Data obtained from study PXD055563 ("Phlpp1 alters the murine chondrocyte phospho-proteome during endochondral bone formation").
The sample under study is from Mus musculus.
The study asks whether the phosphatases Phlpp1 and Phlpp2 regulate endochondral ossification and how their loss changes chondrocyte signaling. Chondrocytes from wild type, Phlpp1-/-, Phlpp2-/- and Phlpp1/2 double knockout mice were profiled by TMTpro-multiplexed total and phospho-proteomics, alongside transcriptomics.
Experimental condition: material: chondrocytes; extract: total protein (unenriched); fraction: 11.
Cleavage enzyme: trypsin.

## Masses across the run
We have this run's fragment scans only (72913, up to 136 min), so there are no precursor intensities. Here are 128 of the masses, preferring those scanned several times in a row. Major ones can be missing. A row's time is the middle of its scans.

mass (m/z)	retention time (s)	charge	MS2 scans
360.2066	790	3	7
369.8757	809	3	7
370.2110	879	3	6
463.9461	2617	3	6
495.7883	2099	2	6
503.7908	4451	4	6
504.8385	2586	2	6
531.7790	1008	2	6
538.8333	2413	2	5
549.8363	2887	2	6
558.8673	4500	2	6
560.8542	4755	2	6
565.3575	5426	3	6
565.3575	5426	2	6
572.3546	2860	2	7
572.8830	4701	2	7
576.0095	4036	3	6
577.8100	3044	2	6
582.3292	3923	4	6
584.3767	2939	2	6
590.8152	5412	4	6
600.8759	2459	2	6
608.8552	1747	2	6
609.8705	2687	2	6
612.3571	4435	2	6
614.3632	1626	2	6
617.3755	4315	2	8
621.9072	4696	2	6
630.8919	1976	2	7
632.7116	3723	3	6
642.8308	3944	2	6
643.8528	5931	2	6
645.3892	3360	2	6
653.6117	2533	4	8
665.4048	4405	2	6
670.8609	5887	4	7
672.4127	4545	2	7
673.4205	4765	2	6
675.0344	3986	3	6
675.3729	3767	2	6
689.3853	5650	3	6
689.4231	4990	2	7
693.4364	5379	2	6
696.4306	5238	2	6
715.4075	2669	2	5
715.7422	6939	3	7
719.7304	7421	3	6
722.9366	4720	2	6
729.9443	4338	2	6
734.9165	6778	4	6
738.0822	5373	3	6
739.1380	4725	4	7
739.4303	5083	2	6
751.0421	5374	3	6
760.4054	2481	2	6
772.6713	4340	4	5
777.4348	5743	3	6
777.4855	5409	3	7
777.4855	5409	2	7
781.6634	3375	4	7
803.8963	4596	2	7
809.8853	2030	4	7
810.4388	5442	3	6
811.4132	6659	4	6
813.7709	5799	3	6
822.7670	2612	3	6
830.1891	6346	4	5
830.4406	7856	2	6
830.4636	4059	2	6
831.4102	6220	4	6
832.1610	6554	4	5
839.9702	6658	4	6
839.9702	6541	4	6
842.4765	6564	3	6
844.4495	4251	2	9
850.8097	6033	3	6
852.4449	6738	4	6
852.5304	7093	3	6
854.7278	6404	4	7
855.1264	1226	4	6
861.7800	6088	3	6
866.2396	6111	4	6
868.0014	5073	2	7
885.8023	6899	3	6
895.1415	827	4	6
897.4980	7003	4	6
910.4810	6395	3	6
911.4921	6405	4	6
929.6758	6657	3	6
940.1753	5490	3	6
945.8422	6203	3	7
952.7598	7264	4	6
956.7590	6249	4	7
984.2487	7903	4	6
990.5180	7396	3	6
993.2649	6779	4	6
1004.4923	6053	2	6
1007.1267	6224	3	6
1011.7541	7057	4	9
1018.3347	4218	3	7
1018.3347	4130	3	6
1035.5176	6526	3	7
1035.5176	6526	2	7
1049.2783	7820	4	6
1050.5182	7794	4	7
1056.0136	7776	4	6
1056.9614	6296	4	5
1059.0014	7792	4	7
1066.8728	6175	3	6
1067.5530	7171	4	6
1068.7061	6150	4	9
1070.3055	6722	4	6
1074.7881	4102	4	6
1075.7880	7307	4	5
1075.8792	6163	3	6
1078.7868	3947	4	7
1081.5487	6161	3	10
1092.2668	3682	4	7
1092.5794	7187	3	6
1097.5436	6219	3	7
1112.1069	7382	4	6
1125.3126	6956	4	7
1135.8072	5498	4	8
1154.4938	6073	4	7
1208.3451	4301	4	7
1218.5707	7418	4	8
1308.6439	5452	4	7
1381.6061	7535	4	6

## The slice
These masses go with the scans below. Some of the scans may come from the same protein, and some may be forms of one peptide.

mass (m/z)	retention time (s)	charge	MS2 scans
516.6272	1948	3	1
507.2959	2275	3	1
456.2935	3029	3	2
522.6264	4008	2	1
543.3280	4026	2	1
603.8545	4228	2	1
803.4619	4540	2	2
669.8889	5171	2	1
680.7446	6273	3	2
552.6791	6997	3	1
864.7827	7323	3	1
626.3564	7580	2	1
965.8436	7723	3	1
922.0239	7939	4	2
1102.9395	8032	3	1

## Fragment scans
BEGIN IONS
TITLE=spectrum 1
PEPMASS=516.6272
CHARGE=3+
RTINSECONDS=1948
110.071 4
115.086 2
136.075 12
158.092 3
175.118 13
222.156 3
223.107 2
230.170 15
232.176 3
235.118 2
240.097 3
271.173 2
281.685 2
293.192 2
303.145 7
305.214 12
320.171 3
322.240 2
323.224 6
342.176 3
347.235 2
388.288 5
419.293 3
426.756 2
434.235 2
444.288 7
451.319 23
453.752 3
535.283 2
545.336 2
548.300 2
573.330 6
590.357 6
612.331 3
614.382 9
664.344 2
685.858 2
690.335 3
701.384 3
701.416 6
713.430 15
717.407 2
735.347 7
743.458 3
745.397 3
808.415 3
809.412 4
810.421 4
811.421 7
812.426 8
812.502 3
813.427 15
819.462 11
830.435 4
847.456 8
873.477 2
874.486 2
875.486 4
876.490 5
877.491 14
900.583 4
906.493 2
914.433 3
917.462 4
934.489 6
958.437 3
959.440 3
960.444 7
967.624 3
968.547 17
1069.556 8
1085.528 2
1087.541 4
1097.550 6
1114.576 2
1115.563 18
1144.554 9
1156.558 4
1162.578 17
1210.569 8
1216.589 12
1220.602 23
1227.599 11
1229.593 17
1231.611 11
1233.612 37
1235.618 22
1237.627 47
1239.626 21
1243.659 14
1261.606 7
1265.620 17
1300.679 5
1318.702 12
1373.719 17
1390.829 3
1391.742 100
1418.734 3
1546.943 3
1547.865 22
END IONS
Matches:
- [+304.2071]-REQESYK[+304.2071] (90%)
Source protein: Golgin subfamily A member 5 (Golga5, Q9QYE6)
Fragment matches: 451.319 y1, 614.382 y2, 701.416 y3, 590.357 b2, 847.456 b4, 934.489 b5, 1097.550 b6, 813.427 y4-NH3, 573.330 b2-NH3, 701.384 b3-NH3, 830.435 b4-NH3, 917.462 b5-NH3, 819.462 a4, 906.493 a5, 1069.556 a6, 1547.865 parent, 136.075 immonium Y, 305.214 whole tag

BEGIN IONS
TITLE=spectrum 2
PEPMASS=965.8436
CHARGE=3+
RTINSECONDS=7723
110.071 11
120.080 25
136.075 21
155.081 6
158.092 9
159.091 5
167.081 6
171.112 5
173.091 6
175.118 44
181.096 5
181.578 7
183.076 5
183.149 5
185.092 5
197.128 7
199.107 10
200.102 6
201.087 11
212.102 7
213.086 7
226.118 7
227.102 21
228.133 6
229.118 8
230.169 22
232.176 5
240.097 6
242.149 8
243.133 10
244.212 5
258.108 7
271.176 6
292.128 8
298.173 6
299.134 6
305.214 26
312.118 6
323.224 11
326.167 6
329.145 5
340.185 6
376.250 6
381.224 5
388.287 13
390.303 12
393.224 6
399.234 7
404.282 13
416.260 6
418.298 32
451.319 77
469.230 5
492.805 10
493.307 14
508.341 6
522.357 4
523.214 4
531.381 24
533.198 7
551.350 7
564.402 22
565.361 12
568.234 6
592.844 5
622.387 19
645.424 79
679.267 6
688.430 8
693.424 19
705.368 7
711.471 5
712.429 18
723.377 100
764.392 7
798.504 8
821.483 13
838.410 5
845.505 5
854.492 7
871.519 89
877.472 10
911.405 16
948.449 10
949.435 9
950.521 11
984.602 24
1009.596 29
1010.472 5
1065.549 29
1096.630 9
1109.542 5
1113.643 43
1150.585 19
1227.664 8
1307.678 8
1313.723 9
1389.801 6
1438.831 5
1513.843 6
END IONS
Matches:
- [+304.2071]-VFAAQEDLETMQAFAQVFNK[+304.2071] (99%)
Source protein: eIF5-mimic protein 2 (Bzw1, Q9CQC6)
Fragment matches: 451.319 y1, 565.361 y2, 712.429 y3, 404.282 b1, 551.350 b2, 622.387 b3, 693.424 b4, 821.483 b5, 950.521 b6, 1065.549 b7, 1307.678 b9, 120.080 immonium F, 305.214 whole tag

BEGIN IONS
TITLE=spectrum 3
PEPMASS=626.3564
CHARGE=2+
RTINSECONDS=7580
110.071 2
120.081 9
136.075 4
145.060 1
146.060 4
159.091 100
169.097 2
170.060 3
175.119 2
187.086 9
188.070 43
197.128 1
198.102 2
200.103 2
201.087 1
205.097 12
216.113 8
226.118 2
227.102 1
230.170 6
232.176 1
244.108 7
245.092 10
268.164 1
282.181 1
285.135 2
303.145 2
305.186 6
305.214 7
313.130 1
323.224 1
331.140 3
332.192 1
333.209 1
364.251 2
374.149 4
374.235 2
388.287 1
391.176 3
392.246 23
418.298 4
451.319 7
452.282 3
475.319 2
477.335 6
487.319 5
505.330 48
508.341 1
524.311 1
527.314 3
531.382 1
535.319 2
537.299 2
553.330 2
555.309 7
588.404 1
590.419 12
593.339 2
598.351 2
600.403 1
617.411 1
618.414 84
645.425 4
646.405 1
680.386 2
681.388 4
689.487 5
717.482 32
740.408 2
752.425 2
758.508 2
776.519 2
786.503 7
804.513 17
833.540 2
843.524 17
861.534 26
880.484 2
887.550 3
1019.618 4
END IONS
Matches:
- [+304.2071]-SLLVSGWW (99%)
Source protein: Delta(14)-sterol reductase LBR (Lbr, Q3U9G9)
Fragment matches: 205.097 y1, 391.176 y2, 392.246 b1, 505.330 b2, 618.414 b3, 717.482 b4, 804.513 b5, 861.534 b6, 187.086 y1-H2O, 487.319 b2-H2O, 600.403 b3-H2O, 786.503 b5-H2O, 843.524 b6-H2O, 364.251 a1, 477.335 a2, 590.419 a3, 689.487 a4, 776.519 a5, 833.540 a6, 145.060 internal SG, 216.113 internal GW-CO, 244.108 internal GW, 313.130 internal SGW-H2O, 331.140 internal SGW, 159.091 immonium W, 305.214 whole tag

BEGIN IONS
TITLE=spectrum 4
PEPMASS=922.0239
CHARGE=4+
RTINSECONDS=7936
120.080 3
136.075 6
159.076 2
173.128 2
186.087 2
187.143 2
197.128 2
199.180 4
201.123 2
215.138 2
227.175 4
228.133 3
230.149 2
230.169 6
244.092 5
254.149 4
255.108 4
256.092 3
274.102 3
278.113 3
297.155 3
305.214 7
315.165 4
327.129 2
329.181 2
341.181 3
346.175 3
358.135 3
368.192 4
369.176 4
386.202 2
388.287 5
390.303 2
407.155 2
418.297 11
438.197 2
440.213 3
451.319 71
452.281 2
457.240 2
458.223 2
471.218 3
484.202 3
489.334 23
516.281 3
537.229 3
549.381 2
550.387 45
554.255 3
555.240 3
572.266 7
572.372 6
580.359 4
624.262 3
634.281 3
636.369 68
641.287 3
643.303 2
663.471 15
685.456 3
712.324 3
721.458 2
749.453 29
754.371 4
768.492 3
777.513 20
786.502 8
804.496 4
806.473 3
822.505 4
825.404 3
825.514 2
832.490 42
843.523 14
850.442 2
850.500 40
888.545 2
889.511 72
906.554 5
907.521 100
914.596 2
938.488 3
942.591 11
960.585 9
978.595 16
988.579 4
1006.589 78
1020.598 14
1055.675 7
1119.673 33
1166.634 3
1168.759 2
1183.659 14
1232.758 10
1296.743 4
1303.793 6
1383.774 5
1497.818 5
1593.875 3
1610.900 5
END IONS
Matches:
- [+304.2071]-LAM[+15.9949]LTGVLLAN[+0.9840]GTLNASILNSLYNENLVK[+304.2071] (70%)
- [+304.2071]-LAM[+15.9949]LTGVLLANGTLN[+0.9840]ASILNSLYNENLVK[+304.2071] (15%)
Source protein: eIF5-mimic protein 2 (Bzw1, Q9CQC6)
Fragment matches (first sequence): 451.319 y1, 550.387 y2, 663.471 y3, 777.513 y4, 906.554 y5, 1020.598 y6, 1183.659 y7, 1296.743 y8, 1383.774 y9, 1497.818 y10, 1610.900 y11, 418.297 b1, 489.334 b2, 636.369 b3, 749.453 b4, 850.500 b5, 907.521 b6, 1006.589 b7, 1119.673 b8, 1232.758 b9, 1303.793 b10, 888.545 y5-H2O, 1166.634 y7-NH3, 1593.875 y11-NH3, 572.372 b3-CH4SO, 685.456 b4-CH4SO, 786.502 b5-CH4SO, 832.490 b5-H2O, 843.523 b6-CH4SO, 889.511 b6-H2O, 942.591 b7-CH4SO, 988.579 b7-H2O, 1055.675 b8-CH4SO, 1168.759 b9-CH4SO, 390.303 a1, 721.458 a4, 822.505 a5, 978.595 a7, 159.076 internal TG, 173.128 internal SI-CO, 186.087 internal NA, 187.143 internal LT-CO, 197.128 internal LT-H2O, 199.180 internal LL-CO, 201.123 internal SI, 215.138 internal LT, 227.175 internal LL, 228.133 internal LN, 244.092 internal NE, 256.092 internal N[+0.9840]GT-H2O, 274.102 internal N[+0.9840]GT, 278.113 internal YN, 297.155 internal LNS-H2O, 315.165 internal LNS, 329.181 internal TLN, 358.135 internal NEN, 386.202 internal GTLN, 407.155 internal YNE, 471.218 internal NENL, 136.075 immonium Y, 305.214 whole tag

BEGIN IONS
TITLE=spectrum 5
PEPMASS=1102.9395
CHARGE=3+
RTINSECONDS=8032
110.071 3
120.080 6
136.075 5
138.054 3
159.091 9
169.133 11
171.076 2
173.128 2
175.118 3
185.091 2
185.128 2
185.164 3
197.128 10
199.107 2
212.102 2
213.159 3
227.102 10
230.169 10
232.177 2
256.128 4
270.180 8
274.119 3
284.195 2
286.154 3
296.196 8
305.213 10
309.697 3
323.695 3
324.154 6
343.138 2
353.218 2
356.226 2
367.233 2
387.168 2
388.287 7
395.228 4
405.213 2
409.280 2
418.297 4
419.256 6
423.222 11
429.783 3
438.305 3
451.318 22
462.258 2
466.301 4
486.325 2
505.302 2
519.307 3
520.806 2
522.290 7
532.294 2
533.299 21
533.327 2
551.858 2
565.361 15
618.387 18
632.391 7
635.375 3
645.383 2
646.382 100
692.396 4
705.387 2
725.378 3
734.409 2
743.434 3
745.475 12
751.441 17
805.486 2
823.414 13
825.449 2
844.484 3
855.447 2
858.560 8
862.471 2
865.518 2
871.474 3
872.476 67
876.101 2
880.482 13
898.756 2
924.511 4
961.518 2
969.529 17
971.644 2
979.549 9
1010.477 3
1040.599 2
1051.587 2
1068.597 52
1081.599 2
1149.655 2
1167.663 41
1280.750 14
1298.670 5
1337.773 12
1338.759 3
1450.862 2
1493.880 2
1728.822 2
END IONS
Matches:
- [+304.2071]-NNIPEPVVIGIVWSSVMSTVEWNK[+304.2071] (99%)
Source protein: eIF5-mimic protein 2 (Bzw1, Q9CQC6)
Fragment matches: 451.318 y1, 565.361 y2, 751.441 y3, 880.482 y4, 979.549 y5, 1298.670 y8, 419.256 b1, 533.299 b2, 646.382 b3, 743.434 b4, 872.476 b5, 969.529 b6, 1068.597 b7, 1167.663 b8, 1280.750 b9, 1337.773 b10, 1450.862 b11, 734.409 y3-NH3, 862.471 y4-H2O, 532.294 y6-NH3++, 855.447 b5-NH3, 1149.655 b8-H2O, 505.302 a2, 618.387 a3, 844.484 a5, 1040.599 a7, 169.133 internal PV-CO, 185.164 internal VI-CO, 197.128 internal PV, 199.107 internal PE-CO, 213.159 internal VI, 227.102 internal PE, 270.180 internal VIG, 274.119 internal WS, 284.195 internal IGI, 286.154 internal VW, 296.196 internal PVV, 324.154 internal PEP, 409.280 internal PVVI, 423.222 internal PEPV, 466.301 internal PVVIG, 522.290 internal PEPVV, 635.375 internal PEPVVI, 159.091 immonium W, 305.213 whole tag

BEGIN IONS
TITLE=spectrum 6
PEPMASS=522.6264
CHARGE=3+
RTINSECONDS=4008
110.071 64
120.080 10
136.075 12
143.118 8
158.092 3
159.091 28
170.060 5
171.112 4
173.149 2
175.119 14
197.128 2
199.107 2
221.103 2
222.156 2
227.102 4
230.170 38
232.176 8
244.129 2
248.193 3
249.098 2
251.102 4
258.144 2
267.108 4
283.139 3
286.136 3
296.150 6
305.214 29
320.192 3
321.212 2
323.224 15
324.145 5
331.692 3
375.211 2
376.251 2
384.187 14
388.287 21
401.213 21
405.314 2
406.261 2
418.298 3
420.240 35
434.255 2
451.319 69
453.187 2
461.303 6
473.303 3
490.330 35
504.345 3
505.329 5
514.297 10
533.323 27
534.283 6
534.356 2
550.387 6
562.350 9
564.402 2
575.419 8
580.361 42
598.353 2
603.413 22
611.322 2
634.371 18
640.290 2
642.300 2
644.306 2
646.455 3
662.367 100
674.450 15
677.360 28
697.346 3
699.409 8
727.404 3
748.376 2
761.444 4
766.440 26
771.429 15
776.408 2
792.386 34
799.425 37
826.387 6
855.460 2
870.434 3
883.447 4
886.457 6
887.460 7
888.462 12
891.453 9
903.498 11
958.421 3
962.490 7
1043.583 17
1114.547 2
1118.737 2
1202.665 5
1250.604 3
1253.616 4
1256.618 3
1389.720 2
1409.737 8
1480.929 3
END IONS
Matches: unassigned

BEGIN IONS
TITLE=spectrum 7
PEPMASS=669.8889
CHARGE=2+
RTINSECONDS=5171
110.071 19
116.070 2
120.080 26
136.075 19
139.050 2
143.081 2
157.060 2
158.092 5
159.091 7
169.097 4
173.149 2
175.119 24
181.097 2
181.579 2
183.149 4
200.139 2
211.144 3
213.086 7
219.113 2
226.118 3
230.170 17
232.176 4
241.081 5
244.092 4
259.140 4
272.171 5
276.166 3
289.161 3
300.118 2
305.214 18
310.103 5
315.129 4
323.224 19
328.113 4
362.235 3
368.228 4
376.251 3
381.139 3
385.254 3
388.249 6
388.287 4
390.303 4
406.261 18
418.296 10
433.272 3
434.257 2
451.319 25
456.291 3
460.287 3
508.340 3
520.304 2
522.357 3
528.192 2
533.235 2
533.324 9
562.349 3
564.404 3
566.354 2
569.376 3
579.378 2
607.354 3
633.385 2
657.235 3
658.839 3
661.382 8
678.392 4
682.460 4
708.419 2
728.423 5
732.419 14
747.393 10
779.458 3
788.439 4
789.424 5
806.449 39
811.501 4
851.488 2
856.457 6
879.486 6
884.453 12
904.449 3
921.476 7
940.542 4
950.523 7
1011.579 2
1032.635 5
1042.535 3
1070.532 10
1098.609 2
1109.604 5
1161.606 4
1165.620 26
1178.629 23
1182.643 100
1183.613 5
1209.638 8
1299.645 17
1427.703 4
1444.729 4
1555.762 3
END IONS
Matches:
- [+304.2071]-IDQAFALTR (99%)
Source protein: Cysteine sulfinic acid decarboxylase (Csad, Q9DBE0)
Fragment matches: 175.119 y1, 276.166 y2, 460.287 y4, 607.354 y5, 678.392 y6, 806.449 y7, 921.476 y8, 418.296 b1, 533.324 b2, 661.382 b3, 732.419 b4, 879.486 b5, 950.523 b6, 158.092 y1-NH3, 259.140 y2-NH3, 788.439 y7-H2O, 789.424 y7-NH3, 904.449 y8-NH3, 390.303 a1, 633.385 a3, 851.488 a5, 315.129 internal DQA, 120.080 immonium F, 305.214 whole tag

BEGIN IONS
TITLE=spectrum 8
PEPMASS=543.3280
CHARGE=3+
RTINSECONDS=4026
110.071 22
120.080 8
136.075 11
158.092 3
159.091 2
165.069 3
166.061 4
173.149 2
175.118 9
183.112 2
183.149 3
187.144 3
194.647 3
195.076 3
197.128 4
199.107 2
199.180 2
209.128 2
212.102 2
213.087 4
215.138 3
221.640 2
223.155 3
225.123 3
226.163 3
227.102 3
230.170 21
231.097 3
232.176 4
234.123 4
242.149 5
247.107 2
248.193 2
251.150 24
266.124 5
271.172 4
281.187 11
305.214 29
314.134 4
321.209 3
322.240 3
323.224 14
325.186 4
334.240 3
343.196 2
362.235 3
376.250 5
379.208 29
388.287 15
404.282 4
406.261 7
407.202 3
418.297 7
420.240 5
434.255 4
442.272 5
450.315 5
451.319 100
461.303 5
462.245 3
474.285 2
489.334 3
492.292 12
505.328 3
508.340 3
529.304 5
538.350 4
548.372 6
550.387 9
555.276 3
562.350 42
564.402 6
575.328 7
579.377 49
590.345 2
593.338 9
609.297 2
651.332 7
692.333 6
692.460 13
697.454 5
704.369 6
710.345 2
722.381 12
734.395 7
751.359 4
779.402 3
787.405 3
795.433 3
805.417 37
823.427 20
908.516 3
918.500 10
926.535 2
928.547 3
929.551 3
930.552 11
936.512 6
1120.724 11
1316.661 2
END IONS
Matches:
- LHQLTETLIQK[+304.2071] (99%)
Source protein: Golgin subfamily A member 5 (Golga5, Q9QYE6)
Fragment matches: 451.319 y1, 226.163 y1++, 579.377 y2, 692.460 y3, 251.150 b2, 379.208 b3, 492.292 b4, 593.338 b5, 722.381 b6, 823.427 b7, 936.512 b8, 562.350 y2-NH3, 474.285 b4-H2O, 575.328 b5-H2O, 704.369 b6-H2O, 805.417 b7-H2O, 918.500 b8-H2O, 223.155 a2, 795.433 a7, 908.516 a8, 187.144 internal LT-CO, 197.128 internal LT-H2O, 213.087 internal TE-H2O, 215.138 internal LT, 231.097 internal TE, 242.149 internal QL, 266.124 internal HQ, 325.186 internal QLT-H2O, 343.196 internal QLT, 110.071 immonium H, 305.214 whole tag

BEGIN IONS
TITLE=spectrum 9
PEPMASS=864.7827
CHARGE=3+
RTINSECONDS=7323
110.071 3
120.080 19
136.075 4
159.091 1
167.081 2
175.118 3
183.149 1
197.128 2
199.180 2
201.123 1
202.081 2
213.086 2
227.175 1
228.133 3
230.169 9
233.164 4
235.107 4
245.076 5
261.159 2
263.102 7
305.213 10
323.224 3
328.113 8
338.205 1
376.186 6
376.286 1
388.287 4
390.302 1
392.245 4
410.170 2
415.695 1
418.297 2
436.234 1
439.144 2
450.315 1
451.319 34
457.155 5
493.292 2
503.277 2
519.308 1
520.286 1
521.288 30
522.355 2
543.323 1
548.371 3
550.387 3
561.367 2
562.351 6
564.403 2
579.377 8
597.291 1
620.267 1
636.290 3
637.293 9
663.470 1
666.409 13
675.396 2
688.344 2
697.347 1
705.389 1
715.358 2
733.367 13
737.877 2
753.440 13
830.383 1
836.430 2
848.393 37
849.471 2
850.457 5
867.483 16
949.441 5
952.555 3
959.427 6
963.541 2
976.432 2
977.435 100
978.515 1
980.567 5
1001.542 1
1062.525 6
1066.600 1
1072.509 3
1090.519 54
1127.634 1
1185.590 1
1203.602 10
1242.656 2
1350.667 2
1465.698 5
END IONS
Matches:
- [+304.2071]-SEPDDELLFDFLNSSQK[+304.2071] (99%)
Source protein: Golgin subfamily A member 5 (Golga5, Q9QYE6)
Fragment matches: 451.319 y1, 579.377 y2, 666.409 y3, 753.440 y4, 867.483 y5, 980.567 y6, 1127.634 y7, 1242.656 y8, 392.245 b1, 521.288 b2, 733.367 b4, 848.393 b5, 977.435 b6, 1090.519 b7, 1203.602 b8, 1350.667 b9, 1465.698 b10, 561.367 y2-H2O, 562.351 y2-NH3, 849.471 y5-H2O, 850.457 y5-NH3, 963.541 y6-NH3, 503.277 b2-H2O, 715.358 b4-H2O, 830.383 b5-H2O, 959.427 b6-H2O, 1072.509 b7-H2O, 1185.590 b8-H2O, 493.292 a2, 949.441 a6, 1062.525 a7, 199.180 internal LL-CO, 202.081 internal NS, 213.086 internal PD, 227.175 internal LL, 228.133 internal LN, 233.164 internal LF-CO, 235.107 internal FD-CO, 245.076 internal DE, 261.159 internal LF, 263.102 internal FD, 328.113 internal PDD, 376.186 internal LFD, 410.170 internal FDF, 457.155 internal EPDD, 120.080 immonium F, 305.213 whole tag

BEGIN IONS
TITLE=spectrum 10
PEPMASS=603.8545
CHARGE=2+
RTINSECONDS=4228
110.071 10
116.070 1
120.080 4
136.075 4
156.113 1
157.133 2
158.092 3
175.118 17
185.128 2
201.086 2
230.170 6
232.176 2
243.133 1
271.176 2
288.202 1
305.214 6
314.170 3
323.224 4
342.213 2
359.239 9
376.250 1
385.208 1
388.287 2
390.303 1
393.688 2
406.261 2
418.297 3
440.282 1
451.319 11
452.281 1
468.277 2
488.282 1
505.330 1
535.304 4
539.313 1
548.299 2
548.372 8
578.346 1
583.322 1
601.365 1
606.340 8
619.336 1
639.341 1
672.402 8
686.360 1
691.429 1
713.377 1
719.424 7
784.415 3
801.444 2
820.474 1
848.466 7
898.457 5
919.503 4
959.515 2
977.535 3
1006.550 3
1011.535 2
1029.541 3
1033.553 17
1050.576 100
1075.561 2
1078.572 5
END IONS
Matches:
- [+304.2071]-TEALEALR (99%)
Source protein: Golgin subfamily A member 5 (Golga5, Q9QYE6)
Fragment matches: 175.118 y1, 288.202 y2, 359.239 y3, 488.282 y4, 601.365 y5, 672.402 y6, 801.444 y7, 406.261 b1, 535.304 b2, 606.340 b3, 719.424 b4, 848.466 b5, 919.503 b6, 158.092 y1-NH3, 271.176 y2-NH3, 342.213 y3-NH3, 784.415 y7-NH3, 578.346 a3, 691.429 a4, 820.474 a5, 314.170 internal EAL, 385.208 internal ALEA, 305.214 whole tag

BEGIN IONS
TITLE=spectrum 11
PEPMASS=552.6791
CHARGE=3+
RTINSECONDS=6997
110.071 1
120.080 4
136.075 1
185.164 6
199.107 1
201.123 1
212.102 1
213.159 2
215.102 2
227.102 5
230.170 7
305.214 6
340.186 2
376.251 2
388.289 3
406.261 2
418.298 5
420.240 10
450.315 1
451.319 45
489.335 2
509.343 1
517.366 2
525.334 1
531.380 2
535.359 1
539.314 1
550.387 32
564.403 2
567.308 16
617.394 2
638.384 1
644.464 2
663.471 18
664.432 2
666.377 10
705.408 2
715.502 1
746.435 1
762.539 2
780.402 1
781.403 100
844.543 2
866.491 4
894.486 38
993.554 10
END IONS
Matches:
- [+304.2071]-DFVDLVLVK[+304.2071] (99%)
Source protein: StAR-related lipid transfer protein 5 (Stard5, Q9EPQ7)
Fragment matches: 451.319 y1, 550.387 y2, 663.471 y3, 762.539 y4, 420.240 b1, 567.308 b2, 666.377 b3, 781.403 b4, 894.486 b5, 993.554 b6, 539.314 a2, 638.384 a3, 866.491 a5, 185.164 internal LV-CO, 213.159 internal LV, 215.102 internal VD, 120.080 immonium F, 305.214 whole tag

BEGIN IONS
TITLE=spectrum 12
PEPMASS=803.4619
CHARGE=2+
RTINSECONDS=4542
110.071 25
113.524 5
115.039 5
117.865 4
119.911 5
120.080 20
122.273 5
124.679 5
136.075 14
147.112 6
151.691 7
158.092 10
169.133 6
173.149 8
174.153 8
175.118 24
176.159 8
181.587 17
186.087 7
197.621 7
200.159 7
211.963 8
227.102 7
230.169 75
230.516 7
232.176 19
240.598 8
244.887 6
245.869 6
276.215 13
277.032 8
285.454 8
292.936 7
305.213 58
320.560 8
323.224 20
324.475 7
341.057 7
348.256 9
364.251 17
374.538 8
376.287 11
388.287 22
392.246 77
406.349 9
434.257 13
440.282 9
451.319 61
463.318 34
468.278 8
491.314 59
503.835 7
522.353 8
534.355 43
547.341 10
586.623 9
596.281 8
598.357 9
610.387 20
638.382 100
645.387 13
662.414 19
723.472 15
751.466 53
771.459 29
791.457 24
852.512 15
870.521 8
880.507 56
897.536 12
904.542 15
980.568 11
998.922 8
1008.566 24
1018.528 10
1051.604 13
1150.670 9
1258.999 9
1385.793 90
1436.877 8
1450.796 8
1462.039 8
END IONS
Matches:
- [+304.2071]-SVFLEQM[+15.9949]K[+304.2071] (99%)
Source protein: eIF5-mimic protein 2 (Bzw1, Q9CQC6)
Fragment matches: 451.319 y1, 598.357 y2, 392.246 b1, 491.314 b2, 638.382 b3, 751.466 b4, 880.507 b5, 1008.566 b6, 534.355 y2-CH4SO, 662.414 y3-CH4SO, 791.457 y4-CH4SO, 904.542 y5-CH4SO, 1051.604 y6-CH4SO, 1150.670 y7-CH4SO, 364.251 a1, 463.318 a2, 610.387 a3, 723.472 a4, 852.512 a5, 980.568 a6, 771.459 parent-CH4SO++, 120.080 immonium F, 305.213 whole tag

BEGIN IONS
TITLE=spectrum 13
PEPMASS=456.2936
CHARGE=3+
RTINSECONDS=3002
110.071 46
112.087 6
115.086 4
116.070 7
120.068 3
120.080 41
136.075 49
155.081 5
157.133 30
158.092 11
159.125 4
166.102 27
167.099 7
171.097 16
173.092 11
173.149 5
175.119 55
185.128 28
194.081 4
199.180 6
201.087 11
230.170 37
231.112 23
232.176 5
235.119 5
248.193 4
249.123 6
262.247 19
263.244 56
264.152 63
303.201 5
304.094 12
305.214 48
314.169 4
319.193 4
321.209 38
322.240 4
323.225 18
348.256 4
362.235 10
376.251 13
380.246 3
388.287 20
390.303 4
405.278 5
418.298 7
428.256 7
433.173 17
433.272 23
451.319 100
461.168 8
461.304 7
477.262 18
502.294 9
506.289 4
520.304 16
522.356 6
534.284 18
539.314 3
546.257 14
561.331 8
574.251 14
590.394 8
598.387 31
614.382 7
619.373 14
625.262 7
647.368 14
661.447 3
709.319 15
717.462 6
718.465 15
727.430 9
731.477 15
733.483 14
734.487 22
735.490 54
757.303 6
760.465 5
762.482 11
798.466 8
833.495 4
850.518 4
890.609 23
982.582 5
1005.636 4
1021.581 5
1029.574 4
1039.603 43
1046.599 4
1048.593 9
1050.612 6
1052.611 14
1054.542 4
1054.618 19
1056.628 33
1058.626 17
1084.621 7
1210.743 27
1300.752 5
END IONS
Matches:
- [+304.2071]-GDLGRLK[+304.2071] (30%)
- something unlisted (70%)
Source protein: Transforming growth factor beta-3 proprotein (Tgfb3, P17125), if the peptide is right
Fragment matches: 451.319 y1, 890.609 y5, 1005.636 y6, 362.235 b1, 477.262 b2, 647.368 b4, 619.373 a4, 112.087 immonium R-NH3, 305.214 whole tag

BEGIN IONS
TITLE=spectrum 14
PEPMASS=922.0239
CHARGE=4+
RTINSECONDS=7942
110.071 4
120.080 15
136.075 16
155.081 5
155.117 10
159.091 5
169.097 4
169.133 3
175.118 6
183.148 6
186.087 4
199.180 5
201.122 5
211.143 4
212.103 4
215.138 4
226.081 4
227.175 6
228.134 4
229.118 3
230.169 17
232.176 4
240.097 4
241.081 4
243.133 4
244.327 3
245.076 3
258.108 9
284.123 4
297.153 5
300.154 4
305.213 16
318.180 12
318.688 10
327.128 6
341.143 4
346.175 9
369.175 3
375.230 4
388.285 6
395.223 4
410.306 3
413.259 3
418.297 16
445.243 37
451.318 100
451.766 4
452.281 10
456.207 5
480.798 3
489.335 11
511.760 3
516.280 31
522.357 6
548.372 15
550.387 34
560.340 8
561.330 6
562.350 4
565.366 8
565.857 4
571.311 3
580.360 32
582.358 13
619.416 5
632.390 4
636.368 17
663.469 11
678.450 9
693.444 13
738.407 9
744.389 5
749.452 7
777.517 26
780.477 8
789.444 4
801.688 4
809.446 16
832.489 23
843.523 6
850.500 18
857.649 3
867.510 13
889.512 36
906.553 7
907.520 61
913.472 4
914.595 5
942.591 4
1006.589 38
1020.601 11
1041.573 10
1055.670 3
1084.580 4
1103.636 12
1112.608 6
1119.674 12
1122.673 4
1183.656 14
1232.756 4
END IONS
Matches:
- [+304.2071]-LAM[+15.9949]LTGVLLAN[+0.9840]GTLNASILNSLYNENLVK[+304.2071] (70%)
- [+304.2071]-LAM[+15.9949]LTGVLLANGTLN[+0.9840]ASILNSLYNENLVK[+304.2071] (10%)
- [+304.2071]-LAM[+15.9949]LTGVLLANGTLNASILN[+0.9840]SLYNENLVK[+304.2071] (10%)
Source protein: eIF5-mimic protein 2 (Bzw1, Q9CQC6)
Fragment matches (first sequence): 451.318 y1, 550.387 y2, 663.469 y3, 777.517 y4, 906.553 y5, 1020.601 y6, 1183.656 y7, 418.297 b1, 489.335 b2, 636.368 b3, 749.452 b4, 850.500 b5, 907.520 b6, 1006.589 b7, 1119.674 b8, 1232.756 b9, 832.489 b5-H2O, 843.523 b6-CH4SO, 889.512 b6-H2O, 942.591 b7-CH4SO, 1055.670 b8-CH4SO, 186.087 internal NA, 199.180 internal LL-CO, 201.122 internal SI, 215.138 internal LT, 227.175 internal LL, 228.134 internal LN, 300.154 internal LAN[+0.9840], 136.075 immonium Y, 305.213 whole tag

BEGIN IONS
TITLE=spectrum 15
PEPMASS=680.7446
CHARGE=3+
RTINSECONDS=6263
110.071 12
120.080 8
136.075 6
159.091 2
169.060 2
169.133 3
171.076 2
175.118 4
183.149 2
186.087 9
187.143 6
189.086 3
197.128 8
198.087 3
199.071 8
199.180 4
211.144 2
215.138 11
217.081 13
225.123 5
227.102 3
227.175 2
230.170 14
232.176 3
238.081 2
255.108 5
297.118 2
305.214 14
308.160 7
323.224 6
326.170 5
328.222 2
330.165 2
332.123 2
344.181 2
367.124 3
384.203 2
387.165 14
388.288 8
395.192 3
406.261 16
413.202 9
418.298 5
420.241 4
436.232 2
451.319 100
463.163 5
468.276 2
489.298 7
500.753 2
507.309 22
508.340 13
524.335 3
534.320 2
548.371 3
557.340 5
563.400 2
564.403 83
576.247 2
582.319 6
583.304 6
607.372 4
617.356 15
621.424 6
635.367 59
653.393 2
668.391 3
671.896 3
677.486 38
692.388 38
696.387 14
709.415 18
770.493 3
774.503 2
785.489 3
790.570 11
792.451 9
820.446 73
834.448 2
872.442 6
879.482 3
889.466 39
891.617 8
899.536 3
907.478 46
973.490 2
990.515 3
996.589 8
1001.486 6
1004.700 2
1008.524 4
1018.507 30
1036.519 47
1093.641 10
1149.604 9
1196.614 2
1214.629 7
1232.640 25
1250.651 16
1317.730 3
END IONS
Matches:
- [+304.2071]-TTQGQSELTLLLK[+304.2071] (99%)
Source protein: eIF5-mimic protein 2 (Bzw1, Q9CQC6)
Fragment matches: 451.319 y1, 564.403 y2, 677.486 y3, 790.570 y4, 891.617 y5, 1004.700 y6, 406.261 b1, 507.309 b2, 635.367 b3, 692.388 b4, 820.446 b5, 907.478 b6, 1036.519 b7, 1149.604 b8, 1250.651 b9, 489.298 b2-H2O, 617.356 b3-H2O, 889.466 b6-H2O, 1018.507 b7-H2O, 1232.640 b9-H2O, 607.372 a3, 792.451 a5, 879.482 a6, 1008.524 a7, 186.087 internal QG, 187.143 internal LT-CO, 189.086 internal SE-CO, 197.128 internal LT-H2O, 199.071 internal SE-H2O, 199.180 internal LL-CO, 215.138 internal LT, 217.081 internal SE, 227.175 internal LL, 326.170 internal ELT-H2O, 328.222 internal LTL, 330.165 internal SEL, 344.181 internal ELT, 305.214 whole tag

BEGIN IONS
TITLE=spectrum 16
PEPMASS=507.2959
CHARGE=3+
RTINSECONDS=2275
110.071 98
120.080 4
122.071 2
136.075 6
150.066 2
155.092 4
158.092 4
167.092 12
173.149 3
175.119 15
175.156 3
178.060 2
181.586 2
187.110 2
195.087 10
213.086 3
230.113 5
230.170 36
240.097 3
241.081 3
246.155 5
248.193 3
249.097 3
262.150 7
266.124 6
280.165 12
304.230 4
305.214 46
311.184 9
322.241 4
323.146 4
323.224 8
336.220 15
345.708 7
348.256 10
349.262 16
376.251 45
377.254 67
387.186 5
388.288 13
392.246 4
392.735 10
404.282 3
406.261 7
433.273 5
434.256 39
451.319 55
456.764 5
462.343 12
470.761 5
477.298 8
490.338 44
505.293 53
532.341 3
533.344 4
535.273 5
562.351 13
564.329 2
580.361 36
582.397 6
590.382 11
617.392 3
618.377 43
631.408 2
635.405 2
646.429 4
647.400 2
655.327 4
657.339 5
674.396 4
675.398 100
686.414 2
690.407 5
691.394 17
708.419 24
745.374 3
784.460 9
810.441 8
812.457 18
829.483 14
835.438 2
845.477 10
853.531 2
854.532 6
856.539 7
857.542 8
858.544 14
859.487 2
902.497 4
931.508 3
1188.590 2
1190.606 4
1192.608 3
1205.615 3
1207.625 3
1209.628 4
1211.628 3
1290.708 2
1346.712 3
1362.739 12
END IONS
Matches:
- [+304.2071]-EALGHQEK[+304.2071] (99%)
Source protein: mRNA export factor GLE1 (Gle1, Q8R322)
Fragment matches: 451.319 y1, 580.361 y2, 708.419 y3, 845.477 y4, 902.497 y5, 434.256 b1, 505.293 b2, 618.377 b3, 675.398 b4, 812.457 b5, 470.761 b6++, 562.351 y2-H2O, 690.407 y3-H2O, 691.394 y3-NH3, 345.708 y3-H2O++, 406.261 a1, 477.298 a2, 590.382 a3, 647.400 a4, 784.460 a5, 167.092 internal GH-CO, 195.087 internal GH, 266.124 internal HQ, 323.146 internal GHQ, 110.071 immonium H, 305.214 whole tag

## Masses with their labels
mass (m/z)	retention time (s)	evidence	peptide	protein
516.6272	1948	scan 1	[+304.2071]-REQESYK[+304.2071]	Golga5
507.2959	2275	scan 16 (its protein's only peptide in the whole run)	[+304.2071]-EALGHQEK[+304.2071]	Gle1 (rests on one peptide)
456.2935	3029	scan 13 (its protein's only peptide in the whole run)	[+304.2071]-GDLGRLK[+304.2071] (only a guess)	Tgfb3, if the peptide is right (rests on one peptide)
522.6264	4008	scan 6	no label	-
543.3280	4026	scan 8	LHQLTETLIQK[+304.2071]	Golga5
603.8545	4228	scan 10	[+304.2071]-TEALEALR	Golga5
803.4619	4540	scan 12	[+304.2071]-SVFLEQM[+15.9949]K[+304.2071]	Bzw1
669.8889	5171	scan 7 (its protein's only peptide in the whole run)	[+304.2071]-IDQAFALTR	Csad (rests on one peptide)
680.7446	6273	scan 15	[+304.2071]-TTQGQSELTLLLK[+304.2071]	Bzw1
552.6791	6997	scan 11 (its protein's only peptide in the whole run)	[+304.2071]-DFVDLVLVK[+304.2071]	Stard5 (rests on one peptide)
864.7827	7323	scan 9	[+304.2071]-SEPDDELLFDFLNSSQK[+304.2071]	Golga5
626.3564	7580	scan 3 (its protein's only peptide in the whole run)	[+304.2071]-SLLVSGWW	Lbr (rests on one peptide)
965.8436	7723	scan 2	[+304.2071]-VFAAQEDLETMQAFAQVFNK[+304.2071]	Bzw1
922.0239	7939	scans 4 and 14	[+304.2071]-LAM[+15.9949]LTGVLLAN[+0.9840]GTLNASILNSLYNENLVK[+304.2071] (uncertain)	Bzw1
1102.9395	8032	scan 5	[+304.2071]-NNIPEPVVIGIVWSSVMSTVEWNK[+304.2071]	Bzw1

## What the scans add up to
- Scans 1, 8, 9 and 10: 4 peptides of Golgin subfamily A member 5 (Golga5, Q9QYE6). These scans cover residues 116-132, 317-324, 361-367 and 589-599 of its 729 residues.
- Scans 2, 4, 5, 12, 14 and 15: 5 peptides of eIF5-mimic protein 2 (Bzw1, Q9CQC6). These scans cover residues 97-116, 150-178, 285-308, 332-344 and 391-398 of its 419 residues.